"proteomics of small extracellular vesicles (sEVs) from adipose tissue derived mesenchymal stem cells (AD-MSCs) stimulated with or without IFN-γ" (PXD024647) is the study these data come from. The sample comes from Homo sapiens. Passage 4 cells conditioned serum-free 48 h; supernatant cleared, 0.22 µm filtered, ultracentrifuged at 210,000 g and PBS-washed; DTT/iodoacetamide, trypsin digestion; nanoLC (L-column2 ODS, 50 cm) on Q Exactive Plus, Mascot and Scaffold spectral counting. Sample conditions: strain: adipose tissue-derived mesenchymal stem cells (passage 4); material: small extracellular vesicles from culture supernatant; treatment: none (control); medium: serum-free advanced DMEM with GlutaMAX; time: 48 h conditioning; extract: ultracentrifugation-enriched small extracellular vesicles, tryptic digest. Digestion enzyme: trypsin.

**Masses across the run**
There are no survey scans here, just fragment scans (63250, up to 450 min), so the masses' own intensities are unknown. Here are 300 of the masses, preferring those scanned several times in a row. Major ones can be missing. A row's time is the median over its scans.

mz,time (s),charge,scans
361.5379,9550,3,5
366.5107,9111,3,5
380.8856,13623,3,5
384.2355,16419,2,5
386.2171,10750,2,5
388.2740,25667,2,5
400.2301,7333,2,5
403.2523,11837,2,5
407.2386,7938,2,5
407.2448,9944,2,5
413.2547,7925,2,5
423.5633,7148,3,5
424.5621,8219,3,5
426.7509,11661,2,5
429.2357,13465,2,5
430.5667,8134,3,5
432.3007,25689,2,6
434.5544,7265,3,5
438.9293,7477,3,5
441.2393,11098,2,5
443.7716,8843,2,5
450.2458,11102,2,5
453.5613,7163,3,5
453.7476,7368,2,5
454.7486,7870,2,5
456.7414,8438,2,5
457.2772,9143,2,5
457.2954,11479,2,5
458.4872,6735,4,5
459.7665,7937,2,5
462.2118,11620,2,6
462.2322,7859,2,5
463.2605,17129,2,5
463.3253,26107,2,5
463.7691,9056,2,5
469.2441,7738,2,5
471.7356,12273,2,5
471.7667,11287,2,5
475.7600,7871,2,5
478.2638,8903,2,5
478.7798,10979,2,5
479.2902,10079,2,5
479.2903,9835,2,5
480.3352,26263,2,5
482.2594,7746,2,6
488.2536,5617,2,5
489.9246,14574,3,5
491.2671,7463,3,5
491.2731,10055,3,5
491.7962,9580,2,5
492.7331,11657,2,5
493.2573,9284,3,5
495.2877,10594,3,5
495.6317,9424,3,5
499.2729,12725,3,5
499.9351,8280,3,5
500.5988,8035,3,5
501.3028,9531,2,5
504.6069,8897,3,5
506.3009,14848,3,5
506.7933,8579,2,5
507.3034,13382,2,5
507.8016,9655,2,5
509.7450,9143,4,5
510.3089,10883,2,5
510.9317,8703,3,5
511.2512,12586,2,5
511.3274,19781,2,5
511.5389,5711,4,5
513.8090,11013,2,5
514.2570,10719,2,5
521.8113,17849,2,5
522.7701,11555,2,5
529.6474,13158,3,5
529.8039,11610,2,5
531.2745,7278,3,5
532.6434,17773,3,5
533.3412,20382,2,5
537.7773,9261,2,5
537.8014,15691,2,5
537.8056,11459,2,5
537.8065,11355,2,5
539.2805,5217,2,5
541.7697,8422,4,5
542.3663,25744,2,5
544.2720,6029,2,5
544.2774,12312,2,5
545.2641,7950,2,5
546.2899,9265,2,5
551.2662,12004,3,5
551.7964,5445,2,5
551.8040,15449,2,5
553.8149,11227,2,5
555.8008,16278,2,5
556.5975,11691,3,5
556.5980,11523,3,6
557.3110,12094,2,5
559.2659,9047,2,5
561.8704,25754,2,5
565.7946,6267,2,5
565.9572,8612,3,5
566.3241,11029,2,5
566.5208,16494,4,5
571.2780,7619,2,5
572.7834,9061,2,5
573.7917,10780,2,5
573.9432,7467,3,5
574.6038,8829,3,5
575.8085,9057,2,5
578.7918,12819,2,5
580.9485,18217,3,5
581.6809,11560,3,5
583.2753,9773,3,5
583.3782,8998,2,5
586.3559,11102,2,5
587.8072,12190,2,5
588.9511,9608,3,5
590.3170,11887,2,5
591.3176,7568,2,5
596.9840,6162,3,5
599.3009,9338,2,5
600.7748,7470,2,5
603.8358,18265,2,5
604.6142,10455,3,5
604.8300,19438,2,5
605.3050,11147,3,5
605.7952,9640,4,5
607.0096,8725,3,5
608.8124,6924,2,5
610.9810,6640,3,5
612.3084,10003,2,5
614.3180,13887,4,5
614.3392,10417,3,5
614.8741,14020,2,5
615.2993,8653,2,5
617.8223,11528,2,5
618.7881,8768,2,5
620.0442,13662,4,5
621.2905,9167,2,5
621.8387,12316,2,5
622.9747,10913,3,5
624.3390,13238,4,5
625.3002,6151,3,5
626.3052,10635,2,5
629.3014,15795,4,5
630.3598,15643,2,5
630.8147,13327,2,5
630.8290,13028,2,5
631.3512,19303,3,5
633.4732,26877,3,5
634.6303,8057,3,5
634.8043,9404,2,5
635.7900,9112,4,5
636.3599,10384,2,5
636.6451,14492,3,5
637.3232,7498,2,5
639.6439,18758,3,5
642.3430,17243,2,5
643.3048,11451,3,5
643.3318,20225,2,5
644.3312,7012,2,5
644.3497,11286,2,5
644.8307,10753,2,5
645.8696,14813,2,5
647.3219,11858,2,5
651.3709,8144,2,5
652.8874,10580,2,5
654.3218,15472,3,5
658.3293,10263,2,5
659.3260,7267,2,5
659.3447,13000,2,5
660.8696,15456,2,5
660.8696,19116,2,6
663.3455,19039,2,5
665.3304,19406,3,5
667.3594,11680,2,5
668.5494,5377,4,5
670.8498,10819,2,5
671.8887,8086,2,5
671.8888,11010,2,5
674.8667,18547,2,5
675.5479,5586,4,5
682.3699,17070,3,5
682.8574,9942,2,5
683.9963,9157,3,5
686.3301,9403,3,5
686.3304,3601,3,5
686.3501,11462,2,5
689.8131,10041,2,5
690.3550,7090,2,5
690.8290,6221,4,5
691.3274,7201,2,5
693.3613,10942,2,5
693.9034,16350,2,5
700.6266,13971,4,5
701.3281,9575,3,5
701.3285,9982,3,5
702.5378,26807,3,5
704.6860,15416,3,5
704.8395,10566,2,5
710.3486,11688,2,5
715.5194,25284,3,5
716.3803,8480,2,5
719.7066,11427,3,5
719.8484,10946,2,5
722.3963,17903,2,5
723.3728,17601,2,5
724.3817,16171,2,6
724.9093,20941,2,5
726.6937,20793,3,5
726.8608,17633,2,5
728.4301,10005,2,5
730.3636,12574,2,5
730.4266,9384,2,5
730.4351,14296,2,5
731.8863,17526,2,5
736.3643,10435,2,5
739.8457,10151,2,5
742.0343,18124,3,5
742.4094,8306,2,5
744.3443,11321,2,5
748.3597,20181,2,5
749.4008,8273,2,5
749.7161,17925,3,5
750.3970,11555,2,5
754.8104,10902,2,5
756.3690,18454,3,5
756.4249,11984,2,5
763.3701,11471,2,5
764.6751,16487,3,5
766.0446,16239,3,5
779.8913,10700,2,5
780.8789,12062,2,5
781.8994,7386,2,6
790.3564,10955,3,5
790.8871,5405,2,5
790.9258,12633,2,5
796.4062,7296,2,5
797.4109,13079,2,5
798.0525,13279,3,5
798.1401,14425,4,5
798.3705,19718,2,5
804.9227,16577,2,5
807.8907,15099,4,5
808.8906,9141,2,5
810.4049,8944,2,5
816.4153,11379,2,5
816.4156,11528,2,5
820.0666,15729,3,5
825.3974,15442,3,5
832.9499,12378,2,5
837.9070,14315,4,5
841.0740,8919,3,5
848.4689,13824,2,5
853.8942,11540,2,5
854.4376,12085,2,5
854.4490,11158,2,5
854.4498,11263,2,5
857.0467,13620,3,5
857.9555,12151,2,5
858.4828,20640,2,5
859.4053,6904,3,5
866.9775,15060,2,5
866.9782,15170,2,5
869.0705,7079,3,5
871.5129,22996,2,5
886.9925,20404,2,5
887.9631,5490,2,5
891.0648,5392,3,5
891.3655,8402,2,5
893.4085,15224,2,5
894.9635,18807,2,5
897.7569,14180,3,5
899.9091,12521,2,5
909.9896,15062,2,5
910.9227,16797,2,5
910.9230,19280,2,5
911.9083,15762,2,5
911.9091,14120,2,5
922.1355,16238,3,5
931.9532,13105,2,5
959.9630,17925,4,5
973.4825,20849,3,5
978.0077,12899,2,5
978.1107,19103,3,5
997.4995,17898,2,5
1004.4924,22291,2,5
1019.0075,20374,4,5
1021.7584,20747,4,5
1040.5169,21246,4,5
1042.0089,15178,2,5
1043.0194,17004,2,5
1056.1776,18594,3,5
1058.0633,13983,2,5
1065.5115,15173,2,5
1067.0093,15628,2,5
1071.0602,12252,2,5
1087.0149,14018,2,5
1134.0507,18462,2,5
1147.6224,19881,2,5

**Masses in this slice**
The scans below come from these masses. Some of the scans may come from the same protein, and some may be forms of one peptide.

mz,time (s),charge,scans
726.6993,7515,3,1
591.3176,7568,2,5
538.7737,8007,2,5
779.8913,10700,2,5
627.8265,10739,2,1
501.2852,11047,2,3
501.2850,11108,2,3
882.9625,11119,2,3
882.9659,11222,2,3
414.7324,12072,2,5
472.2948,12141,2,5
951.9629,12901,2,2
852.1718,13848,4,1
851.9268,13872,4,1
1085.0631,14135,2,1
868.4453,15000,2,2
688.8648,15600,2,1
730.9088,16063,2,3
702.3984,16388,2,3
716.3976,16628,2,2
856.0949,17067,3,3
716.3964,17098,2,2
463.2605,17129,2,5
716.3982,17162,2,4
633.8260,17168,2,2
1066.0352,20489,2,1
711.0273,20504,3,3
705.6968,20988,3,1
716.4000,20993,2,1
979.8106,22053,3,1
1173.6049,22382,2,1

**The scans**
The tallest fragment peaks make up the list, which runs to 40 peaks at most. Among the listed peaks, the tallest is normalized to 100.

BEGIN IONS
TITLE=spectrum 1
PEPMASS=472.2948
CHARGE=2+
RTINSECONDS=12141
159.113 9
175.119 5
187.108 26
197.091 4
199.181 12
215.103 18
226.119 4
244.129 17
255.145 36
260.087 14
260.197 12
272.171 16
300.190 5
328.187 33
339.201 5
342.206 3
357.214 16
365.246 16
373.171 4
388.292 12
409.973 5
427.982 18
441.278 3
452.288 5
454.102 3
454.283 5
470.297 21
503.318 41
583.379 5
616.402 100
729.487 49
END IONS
Call: (fo)-SVLLDKIK
Probability: 65%
Alternatives: S(fo)VLLDKIK - 20%
Protein: Collagen alpha-3(VI) chain (COL6A3, P12111)
Assignments (top candidate): 616.402 is y5, 729.487 is y6, 503.318 is y4, 328.187 is b3, 187.108 is a2, 470.297 is internal LLDK, 215.103 is b2, 244.129 is internal DK, 357.214 is internal LDK, 365.246 is y6²⁺, 260.197 is y2, 388.292 is y3, 300.190 is a3, 197.091 is b2-H2O

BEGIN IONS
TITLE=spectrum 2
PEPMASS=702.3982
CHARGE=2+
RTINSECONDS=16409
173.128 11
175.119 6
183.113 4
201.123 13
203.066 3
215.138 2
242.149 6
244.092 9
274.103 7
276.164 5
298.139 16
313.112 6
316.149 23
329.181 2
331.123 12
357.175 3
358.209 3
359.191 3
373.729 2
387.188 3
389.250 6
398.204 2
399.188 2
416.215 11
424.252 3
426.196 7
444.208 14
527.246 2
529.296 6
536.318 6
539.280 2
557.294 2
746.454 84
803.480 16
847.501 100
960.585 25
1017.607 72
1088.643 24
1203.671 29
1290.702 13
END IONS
Call: LSDAGITPLFLTR
Probability: 99%
Protein: Collagen alpha-3(VI) chain (COL6A3, P12111)
Assignments: 847.501 is y7, 746.454 is y6, 1017.607 is y9, 1203.671 is y11, 960.585 is y8, 1088.643 is y10, 316.149 is b3, 298.139 is b3-H2O, 444.208 is b5, 201.123 is b2, 1290.702 is y12, 331.123 is internal SDAG, 416.215 is a5, 173.128 is a2, 244.092 is internal DAG, 426.196 is b5-H2O, 274.103 is internal SDA, 175.119 is y1, 536.318 is y4, 242.149 is internal AGI, 529.296 is a6, 389.250 is y3, 276.164 is y2, 183.113 is b2-H2O, 359.191 is a4, 358.209 is internal PLF, 387.188 is b4, 357.175 is internal DAGI, 203.066 is internal SD, 424.252 is y7²⁺, 557.294 is b6, 373.729 is y6²⁺, 215.138 is internal IT, 539.280 is b6-H2O

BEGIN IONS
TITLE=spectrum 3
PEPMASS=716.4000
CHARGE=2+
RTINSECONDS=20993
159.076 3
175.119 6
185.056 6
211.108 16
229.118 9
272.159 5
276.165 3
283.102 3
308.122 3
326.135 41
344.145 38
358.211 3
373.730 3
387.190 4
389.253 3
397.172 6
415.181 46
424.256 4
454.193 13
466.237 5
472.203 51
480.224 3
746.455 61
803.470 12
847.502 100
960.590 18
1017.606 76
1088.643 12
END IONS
Compared with scan 2, this peptide measures about 28.00 Da heavier. Recurring here: that scan's y3, y6, y6²⁺, y7, y7²⁺, y8, y9 and y10. Moved by the same mass: scan 2's b3 to 344.145, b4 to 415.181, b5 to 472.203.
Call: (fo)-LSDAGITPLFLTR
Probability: 85%
Protein: Collagen alpha-3(VI) chain (COL6A3, P12111)
Assignments: 847.502 is y7, 1017.606 is y9, 746.455 is y6, 472.203 is b5, 415.181 is b4, 326.135 is b3-H2O, 344.145 is b3, 960.590 is y8, 211.108 is b2-H2O, 454.193 is b5-H2O, 1088.643 is y10, 229.118 is b2, 175.119 is y1, 397.172 is b4-H2O, 272.159 is internal GIT, 387.190 is a4, 424.256 is y7²⁺, 276.165 is y2, 358.211 is internal PLF, 373.730 is y6²⁺, 389.253 is y3

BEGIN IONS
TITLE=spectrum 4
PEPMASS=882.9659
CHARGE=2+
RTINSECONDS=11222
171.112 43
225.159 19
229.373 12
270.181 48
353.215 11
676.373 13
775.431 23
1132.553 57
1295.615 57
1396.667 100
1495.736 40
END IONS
Call: VAVVTYNNEVTTE(cam)IR
Probability: 70%
Protein: Collagen alpha-3(VI) chain (COL6A3, P12111), if the peptide is right
Assignments: 1396.667 is y11, 1132.553 is y9, 1295.615 is y10, 270.181 is b3, 171.112 is b2, 1495.736 is y12, 775.431 is y6

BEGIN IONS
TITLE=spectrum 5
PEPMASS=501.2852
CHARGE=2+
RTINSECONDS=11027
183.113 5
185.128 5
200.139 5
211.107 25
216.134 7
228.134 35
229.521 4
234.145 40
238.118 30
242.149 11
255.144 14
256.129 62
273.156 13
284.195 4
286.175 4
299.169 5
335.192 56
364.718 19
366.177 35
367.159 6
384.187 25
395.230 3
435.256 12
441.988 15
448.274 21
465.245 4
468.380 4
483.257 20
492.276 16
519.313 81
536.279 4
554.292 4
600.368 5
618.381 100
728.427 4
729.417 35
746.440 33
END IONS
Call: (fo)-NLQVALTSK
Probability: 80%
Protein: Collagen alpha-3(VI) chain (COL6A3, P12111), if the peptide is right
Assignments: 618.381 is y6, 519.313 is y5, 256.129 is b2, 335.192 is y3, 234.145 is y2, 729.417 is y7-NH3, 228.134 is a2, 366.177 is b3-H2O, 746.440 is y7, 238.118 is b2-H2O, 384.187 is b3, 448.274 is y4, 483.257 is b4, 364.718 is y7-H2O²⁺, 492.276 is parent-H2O²⁺, 242.149 is internal LQ, 216.134 is y2-H2O, 367.159 is b3-NH3, 299.169 is internal QVA, 185.128 is internal AL, 600.368 is y6-H2O, 536.279 is b5-H2O, 728.427 is y7-H2O, 284.195 is internal VAL, 286.175 is internal ALT, 554.292 is b5, 465.245 is b4-H2O

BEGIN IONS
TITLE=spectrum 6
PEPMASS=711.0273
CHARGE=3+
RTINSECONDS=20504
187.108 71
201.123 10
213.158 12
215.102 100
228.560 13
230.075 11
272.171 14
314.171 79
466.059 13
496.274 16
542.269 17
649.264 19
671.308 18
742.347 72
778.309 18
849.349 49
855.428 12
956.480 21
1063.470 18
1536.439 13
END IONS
Call: DVVLSIVNDLTIAESNC(cam)P(ox)R
Probability: 25%
Protein: Collagen alpha-3(VI) chain (COL6A3, P12111), if the peptide is right
Assignments: 215.102 is b2, 314.171 is b3, 187.108 is a2, 849.349 is y7, 649.264 is y5, 778.309 is y6, 1063.470 is y9, 496.274 is b5-H2O, 213.158 is internal VL, 230.075 is internal ND, 201.123 is internal LS

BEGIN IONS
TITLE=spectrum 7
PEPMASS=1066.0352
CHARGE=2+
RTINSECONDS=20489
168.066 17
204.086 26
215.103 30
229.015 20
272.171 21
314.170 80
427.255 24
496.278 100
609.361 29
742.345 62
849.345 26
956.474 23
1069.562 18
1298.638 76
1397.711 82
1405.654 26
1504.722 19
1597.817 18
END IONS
Call: unassigned

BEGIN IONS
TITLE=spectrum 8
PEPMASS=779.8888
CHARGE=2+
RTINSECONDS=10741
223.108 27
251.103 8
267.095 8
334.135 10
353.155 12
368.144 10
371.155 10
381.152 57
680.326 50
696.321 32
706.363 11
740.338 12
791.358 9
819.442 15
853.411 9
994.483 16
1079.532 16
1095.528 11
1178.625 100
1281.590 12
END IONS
Call: (fo)-SQHPYVLTEDTLK
Probability: 25%
Alternatives: S(fo)QHPYVLTEDTLK - 10%
Protein: Collagen alpha-3(VI) chain (COL6A3, P12111), if the peptide is right
Assignments (top candidate): 1178.625 is y10, 381.152 is b3, 819.442 is y7, 740.338 is b6, 353.155 is a3, 1281.590 is b11-H2O, 706.363 is y6, 853.411 is b7

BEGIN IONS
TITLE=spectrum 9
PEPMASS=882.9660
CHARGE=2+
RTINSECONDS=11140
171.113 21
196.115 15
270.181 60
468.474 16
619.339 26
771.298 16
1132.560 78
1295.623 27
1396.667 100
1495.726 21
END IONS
Call: VAVVTYNNE(cam)VTTEIR
Probability: 35%
Protein: Collagen alpha-3(VI) chain (COL6A3, P12111), if the peptide is right
Assignments: 1396.667 is y11, 1132.560 is y9, 270.181 is b3, 1295.623 is y10, 619.339 is y5, 171.113 is b2, 1495.726 is y12

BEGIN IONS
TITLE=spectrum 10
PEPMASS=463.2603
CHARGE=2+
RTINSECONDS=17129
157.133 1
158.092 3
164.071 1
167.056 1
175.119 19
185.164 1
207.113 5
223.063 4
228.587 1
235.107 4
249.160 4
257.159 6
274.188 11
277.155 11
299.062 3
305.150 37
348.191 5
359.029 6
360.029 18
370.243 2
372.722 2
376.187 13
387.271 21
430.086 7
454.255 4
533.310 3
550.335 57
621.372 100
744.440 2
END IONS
Call: (fo)-YIAYLVR
Probability: 75%
Protein: Collagen alpha-3(VI) chain (COL6A3, P12111), if the peptide is right
Assignments: 621.372 is y5, 550.335 is y4, 305.150 is b2, 387.271 is y3, 175.119 is y1, 376.187 is b3, 277.155 is a2, 274.188 is y2, 257.159 is y2-NH3, 348.191 is a3, 207.113 is internal AY-CO, 454.255 is parent-H2O²⁺, 235.107 is internal AY, 533.310 is y4-NH3, 158.092 is y1-NH3, 370.243 is y3-NH3, 164.071 is a1

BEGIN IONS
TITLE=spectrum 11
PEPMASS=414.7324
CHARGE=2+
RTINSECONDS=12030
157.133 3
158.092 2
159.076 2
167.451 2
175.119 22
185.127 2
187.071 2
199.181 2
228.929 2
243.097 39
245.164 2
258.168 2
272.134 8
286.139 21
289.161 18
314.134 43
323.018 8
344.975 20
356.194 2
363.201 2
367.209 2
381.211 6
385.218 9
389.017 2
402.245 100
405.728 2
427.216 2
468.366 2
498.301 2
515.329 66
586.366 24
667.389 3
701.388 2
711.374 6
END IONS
Call: (fo)-VDAILNR
Probability: 90%
Protein: Collagen alpha-3(VI) chain (COL6A3, P12111)
Assignments: 402.245 is y3, 515.329 is y4, 314.134 is b3, 243.097 is b2, 586.366 is y5, 175.119 is y1, 286.139 is a3, 289.161 is y2, 385.218 is y3-NH3, 272.134 is y2-NH3, 157.133 is internal AI-CO, 187.071 is internal DA, 427.216 is b4, 498.301 is y4-NH3, 258.168 is y4²⁺, 159.076 is internal DA-CO, 405.728 is parent-H2O²⁺, 185.127 is internal AI, 701.388 is y6, 158.092 is y1-NH3

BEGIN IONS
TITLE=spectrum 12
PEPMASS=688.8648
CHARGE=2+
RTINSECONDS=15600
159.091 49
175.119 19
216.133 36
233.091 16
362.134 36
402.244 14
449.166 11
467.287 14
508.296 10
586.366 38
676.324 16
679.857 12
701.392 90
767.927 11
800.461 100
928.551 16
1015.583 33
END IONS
Against scan 11, this peptide measures about 548.26 Da heavier. Recurring here: scan 11's y1, y3, y5 and y6.
Call: (fo)-GFESKVDAILNR
Probability: 90%
Protein: Collagen alpha-3(VI) chain (COL6A3, P12111)
Assignments: 800.461 is y7, 701.392 is y6, 586.366 is y5, 216.133 is internal SK, 362.134 is b3, 1015.583 is y9, 175.119 is y1, 928.551 is y8, 676.324 is b6, 233.091 is b2, 402.244 is y3, 679.857 is parent-H2O²⁺, 449.166 is b4, 508.296 is y9²⁺

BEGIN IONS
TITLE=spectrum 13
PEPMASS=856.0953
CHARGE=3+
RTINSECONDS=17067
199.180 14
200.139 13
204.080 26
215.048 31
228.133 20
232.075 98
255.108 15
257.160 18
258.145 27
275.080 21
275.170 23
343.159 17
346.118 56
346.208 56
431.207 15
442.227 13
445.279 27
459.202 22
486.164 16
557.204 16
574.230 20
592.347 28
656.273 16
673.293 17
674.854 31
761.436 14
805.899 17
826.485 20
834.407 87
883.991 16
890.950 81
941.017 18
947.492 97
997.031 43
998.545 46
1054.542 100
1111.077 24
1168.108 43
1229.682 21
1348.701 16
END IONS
Call: AC(cam)NLDVILGFDGSRDQNVFVAQK
Probability: 99%
Protein: Collagen alpha-3(VI) chain (COL6A3, P12111)
Assignments: 1054.542 is y19²⁺, 232.075 is b2, 947.492 is y17²⁺, 834.407 is y15²⁺, 890.950 is y16²⁺, 346.118 is b3, 346.208 is y3, 1168.108 is y21²⁺, 997.031 is y18²⁺, 674.854 is y12²⁺, 592.347 is y5, 258.145 is y2-NH3, 445.279 is y4, 204.080 is a2, 1111.077 is y20²⁺, 275.170 is y2, 459.202 is b4, 275.080 is internal C(cam)N, 228.133 is internal NL, 574.230 is b5, 257.160 is y2-H2O, 673.293 is b6, 805.899 is y14²⁺, 343.159 is internal NLD, 557.204 is b5-NH3, 1348.701 is y12, 656.273 is b6-NH3, 431.207 is a4, 442.227 is internal NLDV, 200.139 is internal NL-CO

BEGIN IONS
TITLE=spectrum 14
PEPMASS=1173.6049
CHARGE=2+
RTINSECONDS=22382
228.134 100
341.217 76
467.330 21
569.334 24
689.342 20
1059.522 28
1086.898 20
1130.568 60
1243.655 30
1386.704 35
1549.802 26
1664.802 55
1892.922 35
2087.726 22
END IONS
Call: LNLLDLDYE(me)LAEQLDNIAEK
Probability: 80%
Alternatives: LNLLDLD(me)YELAEQLDNIAEK - 10%
Protein: Collagen alpha-3(VI) chain (COL6A3, P12111)
Assignments (top candidate): 228.134 is b2, 341.217 is b3, 1130.568 is y10, 1664.802 is y14, 1386.704 is y12, 1892.922 is y16, 1243.655 is y11, 1059.522 is y9, 1549.802 is y13, 569.334 is b5, 689.342 is y6

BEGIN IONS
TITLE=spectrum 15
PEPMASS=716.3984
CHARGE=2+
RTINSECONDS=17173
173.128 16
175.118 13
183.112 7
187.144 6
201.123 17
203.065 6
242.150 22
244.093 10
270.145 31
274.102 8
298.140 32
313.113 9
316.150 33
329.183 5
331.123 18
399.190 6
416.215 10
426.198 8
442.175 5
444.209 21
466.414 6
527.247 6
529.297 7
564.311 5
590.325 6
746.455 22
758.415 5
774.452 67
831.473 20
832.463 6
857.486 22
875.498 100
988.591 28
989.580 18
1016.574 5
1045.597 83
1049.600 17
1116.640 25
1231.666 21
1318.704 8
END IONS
Relative to scan 2, this peptide measures about 28.00 Da heavier. Shared peaks include scan 2's b2, b3, b5 and y1. Shifted by that mass: that scan's y4 to 564.311, y6 to 774.452, y7 to 875.498, y8 to 988.591, y9 to 1045.597.
Call: LSDAGITPLFLT(fo)R
Probability: 85%
Protein: Collagen alpha-3(VI) chain (COL6A3, P12111)
Assignments: 875.498 is y7, 1045.597 is y9, 774.452 is y6, 316.150 is b3, 298.140 is b3-H2O, 988.591 is y8, 1116.640 is y10, 857.486 is y7-H2O, 242.150 is internal AGI, 1231.666 is y11, 444.209 is b5, 331.123 is internal SDAG, 201.123 is b2, 173.128 is a2, 175.118 is y1, 416.215 is a5, 244.093 is internal DAG, 1318.704 is y12, 274.102 is internal SDA, 426.198 is b5-H2O, 183.112 is b2-H2O, 203.065 is internal SD, 564.311 is y4

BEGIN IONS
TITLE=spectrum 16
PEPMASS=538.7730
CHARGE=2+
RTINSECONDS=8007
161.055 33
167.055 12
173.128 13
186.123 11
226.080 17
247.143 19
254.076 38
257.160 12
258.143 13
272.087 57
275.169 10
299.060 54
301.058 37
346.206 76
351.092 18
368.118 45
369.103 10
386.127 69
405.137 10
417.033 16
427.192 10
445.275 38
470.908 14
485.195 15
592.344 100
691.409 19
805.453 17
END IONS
Against scan 13, this peptide measures about 1489.73 Da lighter. The peaks in common include scan 13's y2, y3, y4 and y5.
Call: (fo)-DQNVFVAQK
Probability: 85%
Protein: Collagen alpha-3(VI) chain (COL6A3, P12111)
Assignments: 592.344 is y5, 346.206 is y3, 386.127 is b3, 272.087 is b2, 368.118 is b3-H2O, 254.076 is b2-H2O, 445.275 is y4, 691.409 is y6, 247.143 is internal VF, 805.453 is y7, 485.195 is b4, 258.143 is y2-NH3, 257.160 is y2-H2O, 275.169 is y2, 369.103 is b3-NH3

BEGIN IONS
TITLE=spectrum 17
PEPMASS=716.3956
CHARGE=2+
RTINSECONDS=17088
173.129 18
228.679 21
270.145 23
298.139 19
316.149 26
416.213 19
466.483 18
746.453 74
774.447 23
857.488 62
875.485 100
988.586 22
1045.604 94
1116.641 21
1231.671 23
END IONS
The same precursor as scan 15. A modification may sit on another residue here, which would move the fragments between the two sites. Recurring here: that scan's b3, y7, y8, y9, y10 and y11.
Call: LSDAGIT(fo)PLFLTR
Probability: 70%
Alternatives: LSDAGITPLFLT(fo)R - 15%
Protein: Collagen alpha-3(VI) chain (COL6A3, P12111)
Assignments (top candidate): 875.485 is y7, 1045.604 is y9, 746.453 is y6, 857.488 is y7-H2O, 316.149 is b3, 1231.671 is y11, 988.586 is y8, 1116.641 is y10, 298.139 is b3-H2O, 173.129 is a2

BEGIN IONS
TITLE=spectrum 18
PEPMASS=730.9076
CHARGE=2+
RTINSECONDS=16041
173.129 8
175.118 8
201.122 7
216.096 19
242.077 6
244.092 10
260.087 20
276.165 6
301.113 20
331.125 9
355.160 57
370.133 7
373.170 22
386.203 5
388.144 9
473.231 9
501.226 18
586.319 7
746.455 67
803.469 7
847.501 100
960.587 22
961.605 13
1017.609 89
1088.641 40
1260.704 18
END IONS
Against scan 2, this peptide measures about 57.02 Da heavier. Shared peaks include that scan's b2, y1, y2, y6, y7, y8, y9 and y10. Moved by the same mass: that scan's b3 to 373.170, b5 to 501.226, y11 to 1260.704.
Call: LSD(cam)AGITPLFLTR
Probability: 85%
Protein: Collagen alpha-3(VI) chain (COL6A3, P12111)
Assignments: 847.501 is y7, 1017.609 is y9, 746.455 is y6, 355.160 is b3-H2O, 1088.641 is y10, 373.170 is b3, 960.587 is y8, 301.113 is internal D(cam)AG, 260.087 is internal SD(cam), 216.096 is internal D(cam)A-CO, 501.226 is b5, 1260.704 is y11, 244.092 is internal D(cam)A, 388.144 is internal SD(cam)AG, 473.231 is a5, 331.125 is internal SD(cam)A, 175.118 is y1, 173.129 is a2, 201.122 is b2, 242.077 is internal SD(cam)-H2O, 276.165 is y2

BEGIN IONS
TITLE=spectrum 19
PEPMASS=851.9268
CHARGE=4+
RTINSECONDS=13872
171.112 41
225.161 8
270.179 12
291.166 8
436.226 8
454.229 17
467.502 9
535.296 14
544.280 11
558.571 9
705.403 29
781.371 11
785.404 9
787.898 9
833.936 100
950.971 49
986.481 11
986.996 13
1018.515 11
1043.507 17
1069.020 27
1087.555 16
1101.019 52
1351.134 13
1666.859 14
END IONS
Call: VAVVQHAPSESVDNASM(ox)PPVKVEFSLTDYGSK
Probability: 90%
Protein: Collagen alpha-3(VI) chain (COL6A3, P12111)
Assignments: 833.936 is y15²⁺, 1101.019 is y20²⁺, 950.971 is y17²⁺, 171.112 is b2, 705.403 is b7, 1069.020 is y20-CH4SO²⁺, 454.229 is y4, 1043.507 is y19²⁺, 1087.555 is b11-H2O, 1666.859 is y15, 270.179 is b3, 1018.515 is b10, 544.280 is b11-H2O²⁺, 986.481 is y18²⁺, 785.404 is y14²⁺, 291.166 is y3, 436.226 is y4-H2O

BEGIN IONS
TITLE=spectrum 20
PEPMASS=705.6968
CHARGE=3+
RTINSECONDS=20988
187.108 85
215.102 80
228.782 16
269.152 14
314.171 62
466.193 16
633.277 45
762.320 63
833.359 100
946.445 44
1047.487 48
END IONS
Call: DVVLSIVNDLTIAESNC(cam)PR
Probability: 90%
Protein: Collagen alpha-3(VI) chain (COL6A3, P12111)
Assignments: 833.359 is y7, 187.108 is a2, 215.102 is b2, 762.320 is y6, 314.171 is b3, 1047.487 is y9, 633.277 is y5, 946.445 is y8

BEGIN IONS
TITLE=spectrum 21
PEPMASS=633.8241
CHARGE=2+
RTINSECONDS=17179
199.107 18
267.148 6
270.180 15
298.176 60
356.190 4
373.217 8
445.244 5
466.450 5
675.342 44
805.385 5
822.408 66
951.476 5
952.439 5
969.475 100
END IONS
Call: (fo)-VAVFFSNTPTR
Probability: 90%
Protein: Collagen alpha-3(VI) chain (COL6A3, P12111)
Assignments: 969.475 is y8, 822.408 is y7, 298.176 is b3, 675.342 is y6, 199.107 is b2, 270.180 is a3, 373.217 is y3, 805.385 is y7-NH3, 445.244 is b4, 356.190 is y3-NH3

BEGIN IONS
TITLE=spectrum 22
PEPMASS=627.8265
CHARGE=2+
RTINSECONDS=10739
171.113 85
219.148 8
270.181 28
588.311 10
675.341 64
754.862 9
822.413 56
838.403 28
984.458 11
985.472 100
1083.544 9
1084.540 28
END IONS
Call: none found

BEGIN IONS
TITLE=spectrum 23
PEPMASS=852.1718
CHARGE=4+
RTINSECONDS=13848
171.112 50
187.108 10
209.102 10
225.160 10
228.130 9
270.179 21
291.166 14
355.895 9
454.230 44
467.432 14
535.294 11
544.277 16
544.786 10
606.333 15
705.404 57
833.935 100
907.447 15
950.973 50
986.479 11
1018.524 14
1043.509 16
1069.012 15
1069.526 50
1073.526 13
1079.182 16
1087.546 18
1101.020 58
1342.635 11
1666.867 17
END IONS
Call: VAVVQHAPSESVDNASM(ox)PPVKVEFSLTDYGSK via the M+1 peak
Probability: 90%
Protein: Collagen alpha-3(VI) chain (COL6A3, P12111)
Assignments: 833.935 is y15²⁺, 1101.020 is y20²⁺, 705.404 is b7, 171.112 is b2, 950.973 is y17²⁺, 454.230 is y4, 270.179 is b3, 1087.546 is b11-H2O, 1666.867 is y15, 544.277 is b11-H2O²⁺, 1043.509 is y19²⁺, 907.447 is y16²⁺, 291.166 is y3, 1018.524 is b10, 986.479 is y18²⁺, 209.102 is internal HA, 187.108 is internal SV

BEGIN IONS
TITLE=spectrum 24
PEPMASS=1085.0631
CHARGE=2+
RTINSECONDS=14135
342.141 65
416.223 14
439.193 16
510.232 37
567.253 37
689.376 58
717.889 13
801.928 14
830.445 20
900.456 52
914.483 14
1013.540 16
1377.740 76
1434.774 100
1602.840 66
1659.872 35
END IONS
Call: (fo)-GAQGPAGPAGPPGLIGEQGISGPR
Probability: 40%
Protein: Collagen alpha-3(VI) chain (COL6A3, P12111), if the peptide is right
Assignments: 1434.774 is y15, 1377.740 is y14, 1602.840 is y17, 342.141 is b4, 689.376 is y14²⁺, 900.456 is y9, 567.253 is b7, 510.232 is b6, 1659.872 is y18, 830.445 is y18²⁺, 439.193 is b5, 1013.540 is y10, 416.223 is y4, 914.483 is y20²⁺, 801.928 is y17²⁺, 717.889 is y15²⁺

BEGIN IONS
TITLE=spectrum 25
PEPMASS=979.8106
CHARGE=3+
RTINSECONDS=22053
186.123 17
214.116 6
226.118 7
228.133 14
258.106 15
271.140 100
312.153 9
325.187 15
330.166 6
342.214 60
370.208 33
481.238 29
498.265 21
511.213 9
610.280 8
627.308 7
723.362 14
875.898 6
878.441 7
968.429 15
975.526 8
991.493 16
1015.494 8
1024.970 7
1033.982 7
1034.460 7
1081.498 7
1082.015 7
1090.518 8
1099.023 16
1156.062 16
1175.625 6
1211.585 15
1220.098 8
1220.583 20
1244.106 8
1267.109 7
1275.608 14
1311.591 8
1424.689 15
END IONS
Call: VGNVQELSELSEQVLETLHDAM(ox)HETL
Probability: 55%
Protein: Collagen alpha-3(VI) chain (COL6A3, P12111), if the peptide is right
Assignments: 271.140 is b3, 342.214 is a4, 370.208 is b4, 481.238 is b5-NH3, 498.265 is b5, 1220.583 is y21²⁺, 991.493 is y17²⁺, 1156.062 is y20²⁺, 258.106 is internal QE, 1211.585 is b22-NH3²⁺, 1275.608 is y22-H2O²⁺, 228.133 is internal VQ, 723.362 is b7-NH3, 312.153 is internal ELS-H2O, 1090.518 is y19-H2O²⁺, 610.280 is b6-NH3, 1220.098 is b22²⁺, 627.308 is b6, 330.166 is internal ELS

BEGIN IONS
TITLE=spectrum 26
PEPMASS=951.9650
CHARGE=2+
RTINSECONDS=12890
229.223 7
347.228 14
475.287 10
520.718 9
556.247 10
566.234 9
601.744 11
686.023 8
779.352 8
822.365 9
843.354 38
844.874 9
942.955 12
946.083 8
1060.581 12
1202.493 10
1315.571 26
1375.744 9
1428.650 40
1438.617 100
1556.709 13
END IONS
Call: (fo)-GNRGDSIDQC(cam)ALIQSIK
Probability: 40%
Alternatives: GNRGDS(fo)IDQC(cam)ALIQSIK - 25%
Protein: Collagen alpha-3(VI) chain (COL6A3, P12111), if the peptide is right
Assignments (top candidate): 1428.650 is b13, 843.354 is b8, 1315.571 is b12, 347.228 is y3, 1556.709 is b14, 942.955 is parent-H2O²⁺, 1060.581 is y9, 601.744 is b11²⁺, 475.287 is y4, 1202.493 is b11, 566.234 is b10²⁺, 1375.744 is y12, 822.365 is b15²⁺

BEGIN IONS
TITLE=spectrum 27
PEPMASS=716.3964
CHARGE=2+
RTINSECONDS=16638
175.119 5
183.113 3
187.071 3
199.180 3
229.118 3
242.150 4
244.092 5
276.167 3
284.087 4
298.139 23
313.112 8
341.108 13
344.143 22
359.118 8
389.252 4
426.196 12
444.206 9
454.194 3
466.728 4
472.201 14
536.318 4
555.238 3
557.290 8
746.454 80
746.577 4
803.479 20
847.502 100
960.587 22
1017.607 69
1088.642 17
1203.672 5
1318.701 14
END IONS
Same precursor as scan 3, but 73 min earlier. A modification may sit on another residue here, which would move the fragments between the two sites. Shared peaks include that scan's y1, y2, y3, y6, y7, y8, y9 and y10.
Call: LS(fo)DAGITPLFLTR
Probability: 60%
Alternatives: (fo)-LSDAGITPLFLTR - 25%
Protein: Collagen alpha-3(VI) chain (COL6A3, P12111)
Assignments (top candidate): 847.502 is y7, 746.454 is y6, 1017.607 is y9, 344.143 is b3, 960.587 is y8, 1088.642 is y10, 1318.701 is y12, 472.201 is b5, 444.206 is a5, 359.118 is internal S(fo)DAG, 244.092 is internal DAG, 175.119 is y1, 1203.672 is y11, 242.150 is internal AGI, 536.318 is y4, 389.252 is y3, 187.071 is internal DA, 276.167 is y2, 229.118 is b2, 454.194 is b5-H2O

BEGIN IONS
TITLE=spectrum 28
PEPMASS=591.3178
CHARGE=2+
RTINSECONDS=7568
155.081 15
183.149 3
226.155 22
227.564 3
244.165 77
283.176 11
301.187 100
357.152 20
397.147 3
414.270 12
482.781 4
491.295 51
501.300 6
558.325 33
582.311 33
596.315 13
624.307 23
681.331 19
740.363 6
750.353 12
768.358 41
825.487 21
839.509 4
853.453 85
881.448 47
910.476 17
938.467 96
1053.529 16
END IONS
Call: (fo)-GDRGPIGSIGPK
Probability: 85%
Protein: Collagen alpha-3(VI) chain (COL6A3, P12111)
Assignments: 301.187 is y3, 938.467 is b10, 853.453 is a9, 244.165 is y2, 491.295 is y10²⁺, 881.448 is b9, 768.358 is b8, 558.325 is y6, 582.311 is parent-H2O²⁺, 624.307 is b6, 226.155 is y2-H2O, 825.487 is y9, 357.152 is b3, 681.331 is b7, 910.476 is a10, 155.081 is internal GP, 596.315 is a6, 414.270 is y4, 750.353 is b8-H2O, 283.176 is y3-H2O, 501.300 is y5, 740.363 is a8, 482.781 is y10-NH3²⁺, 397.147 is b4-NH3

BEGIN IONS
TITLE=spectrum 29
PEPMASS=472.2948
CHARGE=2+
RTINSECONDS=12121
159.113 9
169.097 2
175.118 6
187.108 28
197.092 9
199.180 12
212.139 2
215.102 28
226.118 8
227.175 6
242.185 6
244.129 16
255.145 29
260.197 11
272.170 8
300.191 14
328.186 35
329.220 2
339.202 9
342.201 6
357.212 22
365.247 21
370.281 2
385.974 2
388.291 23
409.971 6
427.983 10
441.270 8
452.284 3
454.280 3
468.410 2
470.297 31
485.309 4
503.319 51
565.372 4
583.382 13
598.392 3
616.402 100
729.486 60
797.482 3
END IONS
Call: (fo)-SVLLDKIK
Probability: 75%
Alternatives: S(fo)VLLDKIK - 15%
Protein: Collagen alpha-3(VI) chain (COL6A3, P12111)
Assignments (top candidate): 616.402 is y5, 729.486 is y6, 503.319 is y4, 328.186 is b3, 470.297 is internal LLDK, 215.102 is b2, 187.108 is a2, 388.291 is y3, 357.212 is internal LDK, 365.247 is y6²⁺, 244.129 is internal DK, 300.191 is a3, 199.180 is internal LL-CO, 260.197 is y2, 197.092 is b2-H2O, 441.270 is b4, 242.185 is y2-H2O, 342.201 is internal LLD, 227.175 is internal LL, 485.309 is y4-H2O, 598.392 is y5-H2O, 797.482 is b7, 370.281 is y3-H2O

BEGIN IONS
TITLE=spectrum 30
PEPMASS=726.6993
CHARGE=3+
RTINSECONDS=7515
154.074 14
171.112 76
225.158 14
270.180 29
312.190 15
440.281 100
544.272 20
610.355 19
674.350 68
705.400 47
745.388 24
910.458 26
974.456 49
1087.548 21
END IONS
Relative to scan 19, this peptide measures about 1226.60 Da lighter. Shared peaks include that scan's b2, b3 and b7.
Call: VAVVQHAPSESVDNASM(ox)PPVK
Probability: 90%
Protein: Collagen alpha-3(VI) chain (COL6A3, P12111)
Assignments: 440.281 is y4, 171.112 is b2, 674.350 is y6, 974.456 is y9, 705.400 is b7, 270.180 is b3, 910.458 is y9-CH4SO, 745.388 is y7, 1087.548 is b11-H2O, 544.272 is b11-H2O²⁺, 610.355 is y6-CH4SO

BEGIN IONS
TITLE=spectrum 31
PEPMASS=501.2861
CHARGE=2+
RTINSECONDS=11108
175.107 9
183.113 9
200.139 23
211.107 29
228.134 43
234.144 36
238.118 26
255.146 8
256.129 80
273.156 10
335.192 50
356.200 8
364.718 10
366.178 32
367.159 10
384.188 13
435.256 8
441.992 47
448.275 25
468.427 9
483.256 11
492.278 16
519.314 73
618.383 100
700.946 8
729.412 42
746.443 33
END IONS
Call: (fo)-NLQVALTSK
Probability: 75%
Protein: Collagen alpha-3(VI) chain (COL6A3, P12111), if the peptide is right
Assignments: 618.383 is y6, 256.129 is b2, 519.314 is y5, 335.192 is y3, 228.134 is a2, 729.412 is y7-NH3, 234.144 is y2, 746.443 is y7, 366.178 is b3-H2O, 238.118 is b2-H2O, 448.275 is y4, 492.278 is parent-H2O²⁺, 384.188 is b3, 483.256 is b4, 364.718 is y7-H2O²⁺, 367.159 is b3-NH3

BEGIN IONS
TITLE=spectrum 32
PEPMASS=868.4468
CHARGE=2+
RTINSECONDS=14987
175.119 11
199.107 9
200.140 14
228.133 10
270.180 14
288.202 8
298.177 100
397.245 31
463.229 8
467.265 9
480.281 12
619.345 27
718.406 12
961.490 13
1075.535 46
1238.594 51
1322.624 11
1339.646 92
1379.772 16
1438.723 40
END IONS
Call: (fo)-VAVVTYNNEVTTEIR
Probability: 85%
Protein: Collagen alpha-3(VI) chain (COL6A3, P12111)
Assignments: 298.177 is b3, 1339.646 is y11, 1238.594 is y10, 1075.535 is y9, 1438.723 is y12, 397.245 is b4, 619.345 is y5, 270.180 is a3, 961.490 is y8, 480.281 is b5-H2O, 718.406 is y6, 1322.624 is y11-NH3, 175.119 is y1, 199.107 is b2, 288.202 is y2

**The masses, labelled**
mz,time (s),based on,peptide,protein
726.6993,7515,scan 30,VAVVQHAPSESVDNASM(ox)PPVK,COL6A3
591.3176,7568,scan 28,(fo)-GDRGPIGSIGPK,COL6A3
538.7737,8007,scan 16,(fo)-DQNVFVAQK,COL6A3
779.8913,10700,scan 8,(fo)-SQHPYVLTEDTLK (only a guess),"COL6A3, if the peptide is right"
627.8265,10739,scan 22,unknown,-
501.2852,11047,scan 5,(fo)-NLQVALTSK (uncertain),"COL6A3, if the peptide is right"
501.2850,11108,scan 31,(fo)-NLQVALTSK (uncertain),"COL6A3, if the peptide is right"
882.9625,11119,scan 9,VAVVTYNNE(cam)VTTEIR (only a guess),"COL6A3, if the peptide is right"
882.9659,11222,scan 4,VAVVTYNNEVTTE(cam)IR (uncertain),"COL6A3, if the peptide is right"
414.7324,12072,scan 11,(fo)-VDAILNR,COL6A3
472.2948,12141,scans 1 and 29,(fo)-SVLLDKIK (site uncertain),COL6A3
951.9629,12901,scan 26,(fo)-GNRGDSIDQC(cam)ALIQSIK (only a guess),"COL6A3, if the peptide is right"
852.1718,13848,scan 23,VAVVQHAPSESVDNASM(ox)PPVKVEFSLTDYGSK via the M+1 peak,COL6A3
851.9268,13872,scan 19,VAVVQHAPSESVDNASM(ox)PPVKVEFSLTDYGSK,COL6A3
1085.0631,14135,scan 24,(fo)-GAQGPAGPAGPPGLIGEQGISGPR (only a guess),"COL6A3, if the peptide is right"
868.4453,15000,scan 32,(fo)-VAVVTYNNEVTTEIR,COL6A3
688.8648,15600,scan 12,(fo)-GFESKVDAILNR,COL6A3
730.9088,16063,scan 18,LSD(cam)AGITPLFLTR,COL6A3
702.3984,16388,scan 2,LSDAGITPLFLTR,COL6A3
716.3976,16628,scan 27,LS(fo)DAGITPLFLTR (site uncertain),COL6A3
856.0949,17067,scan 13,AC(cam)NLDVILGFDGSRDQNVFVAQK,COL6A3
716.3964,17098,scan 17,LSDAGIT(fo)PLFLTR (site uncertain),COL6A3
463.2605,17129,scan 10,(fo)-YIAYLVR (uncertain),"COL6A3, if the peptide is right"
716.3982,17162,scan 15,LSDAGITPLFLT(fo)R,COL6A3
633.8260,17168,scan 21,(fo)-VAVFFSNTPTR,COL6A3
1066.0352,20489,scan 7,unknown,-
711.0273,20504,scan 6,DVVLSIVNDLTIAESNC(cam)P(ox)R (only a guess),"COL6A3, if the peptide is right"
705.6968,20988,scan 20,DVVLSIVNDLTIAESNC(cam)PR,COL6A3
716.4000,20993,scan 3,(fo)-LSDAGITPLFLTR,COL6A3
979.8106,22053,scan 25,VGNVQELSELSEQVLETLHDAM(ox)HETL (uncertain),"COL6A3, if the peptide is right"
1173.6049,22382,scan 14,LNLLDLDYE(me)LAEQLDNIAEK (site uncertain),COL6A3

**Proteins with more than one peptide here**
- Scans 1, 2, 3, 11, 12, 13, 14, 15, 16, 17, 18, 19, 20, 21, 23, 27, 28, 29, 30 and 32: 13 peptides of Collagen alpha-3(VI) chain (COL6A3, P12111). These scans cover residues 1834-1868, 2008-2027, 2041-2052, 2423-2441, 2445-2459, 2467-2474, 2511-2521, 2533-2545 and 2664-2695 of its 3177 residues. Scans 4, 5, 6, 8, 9, 10, 24, 25, 26 and 31 may belong here too.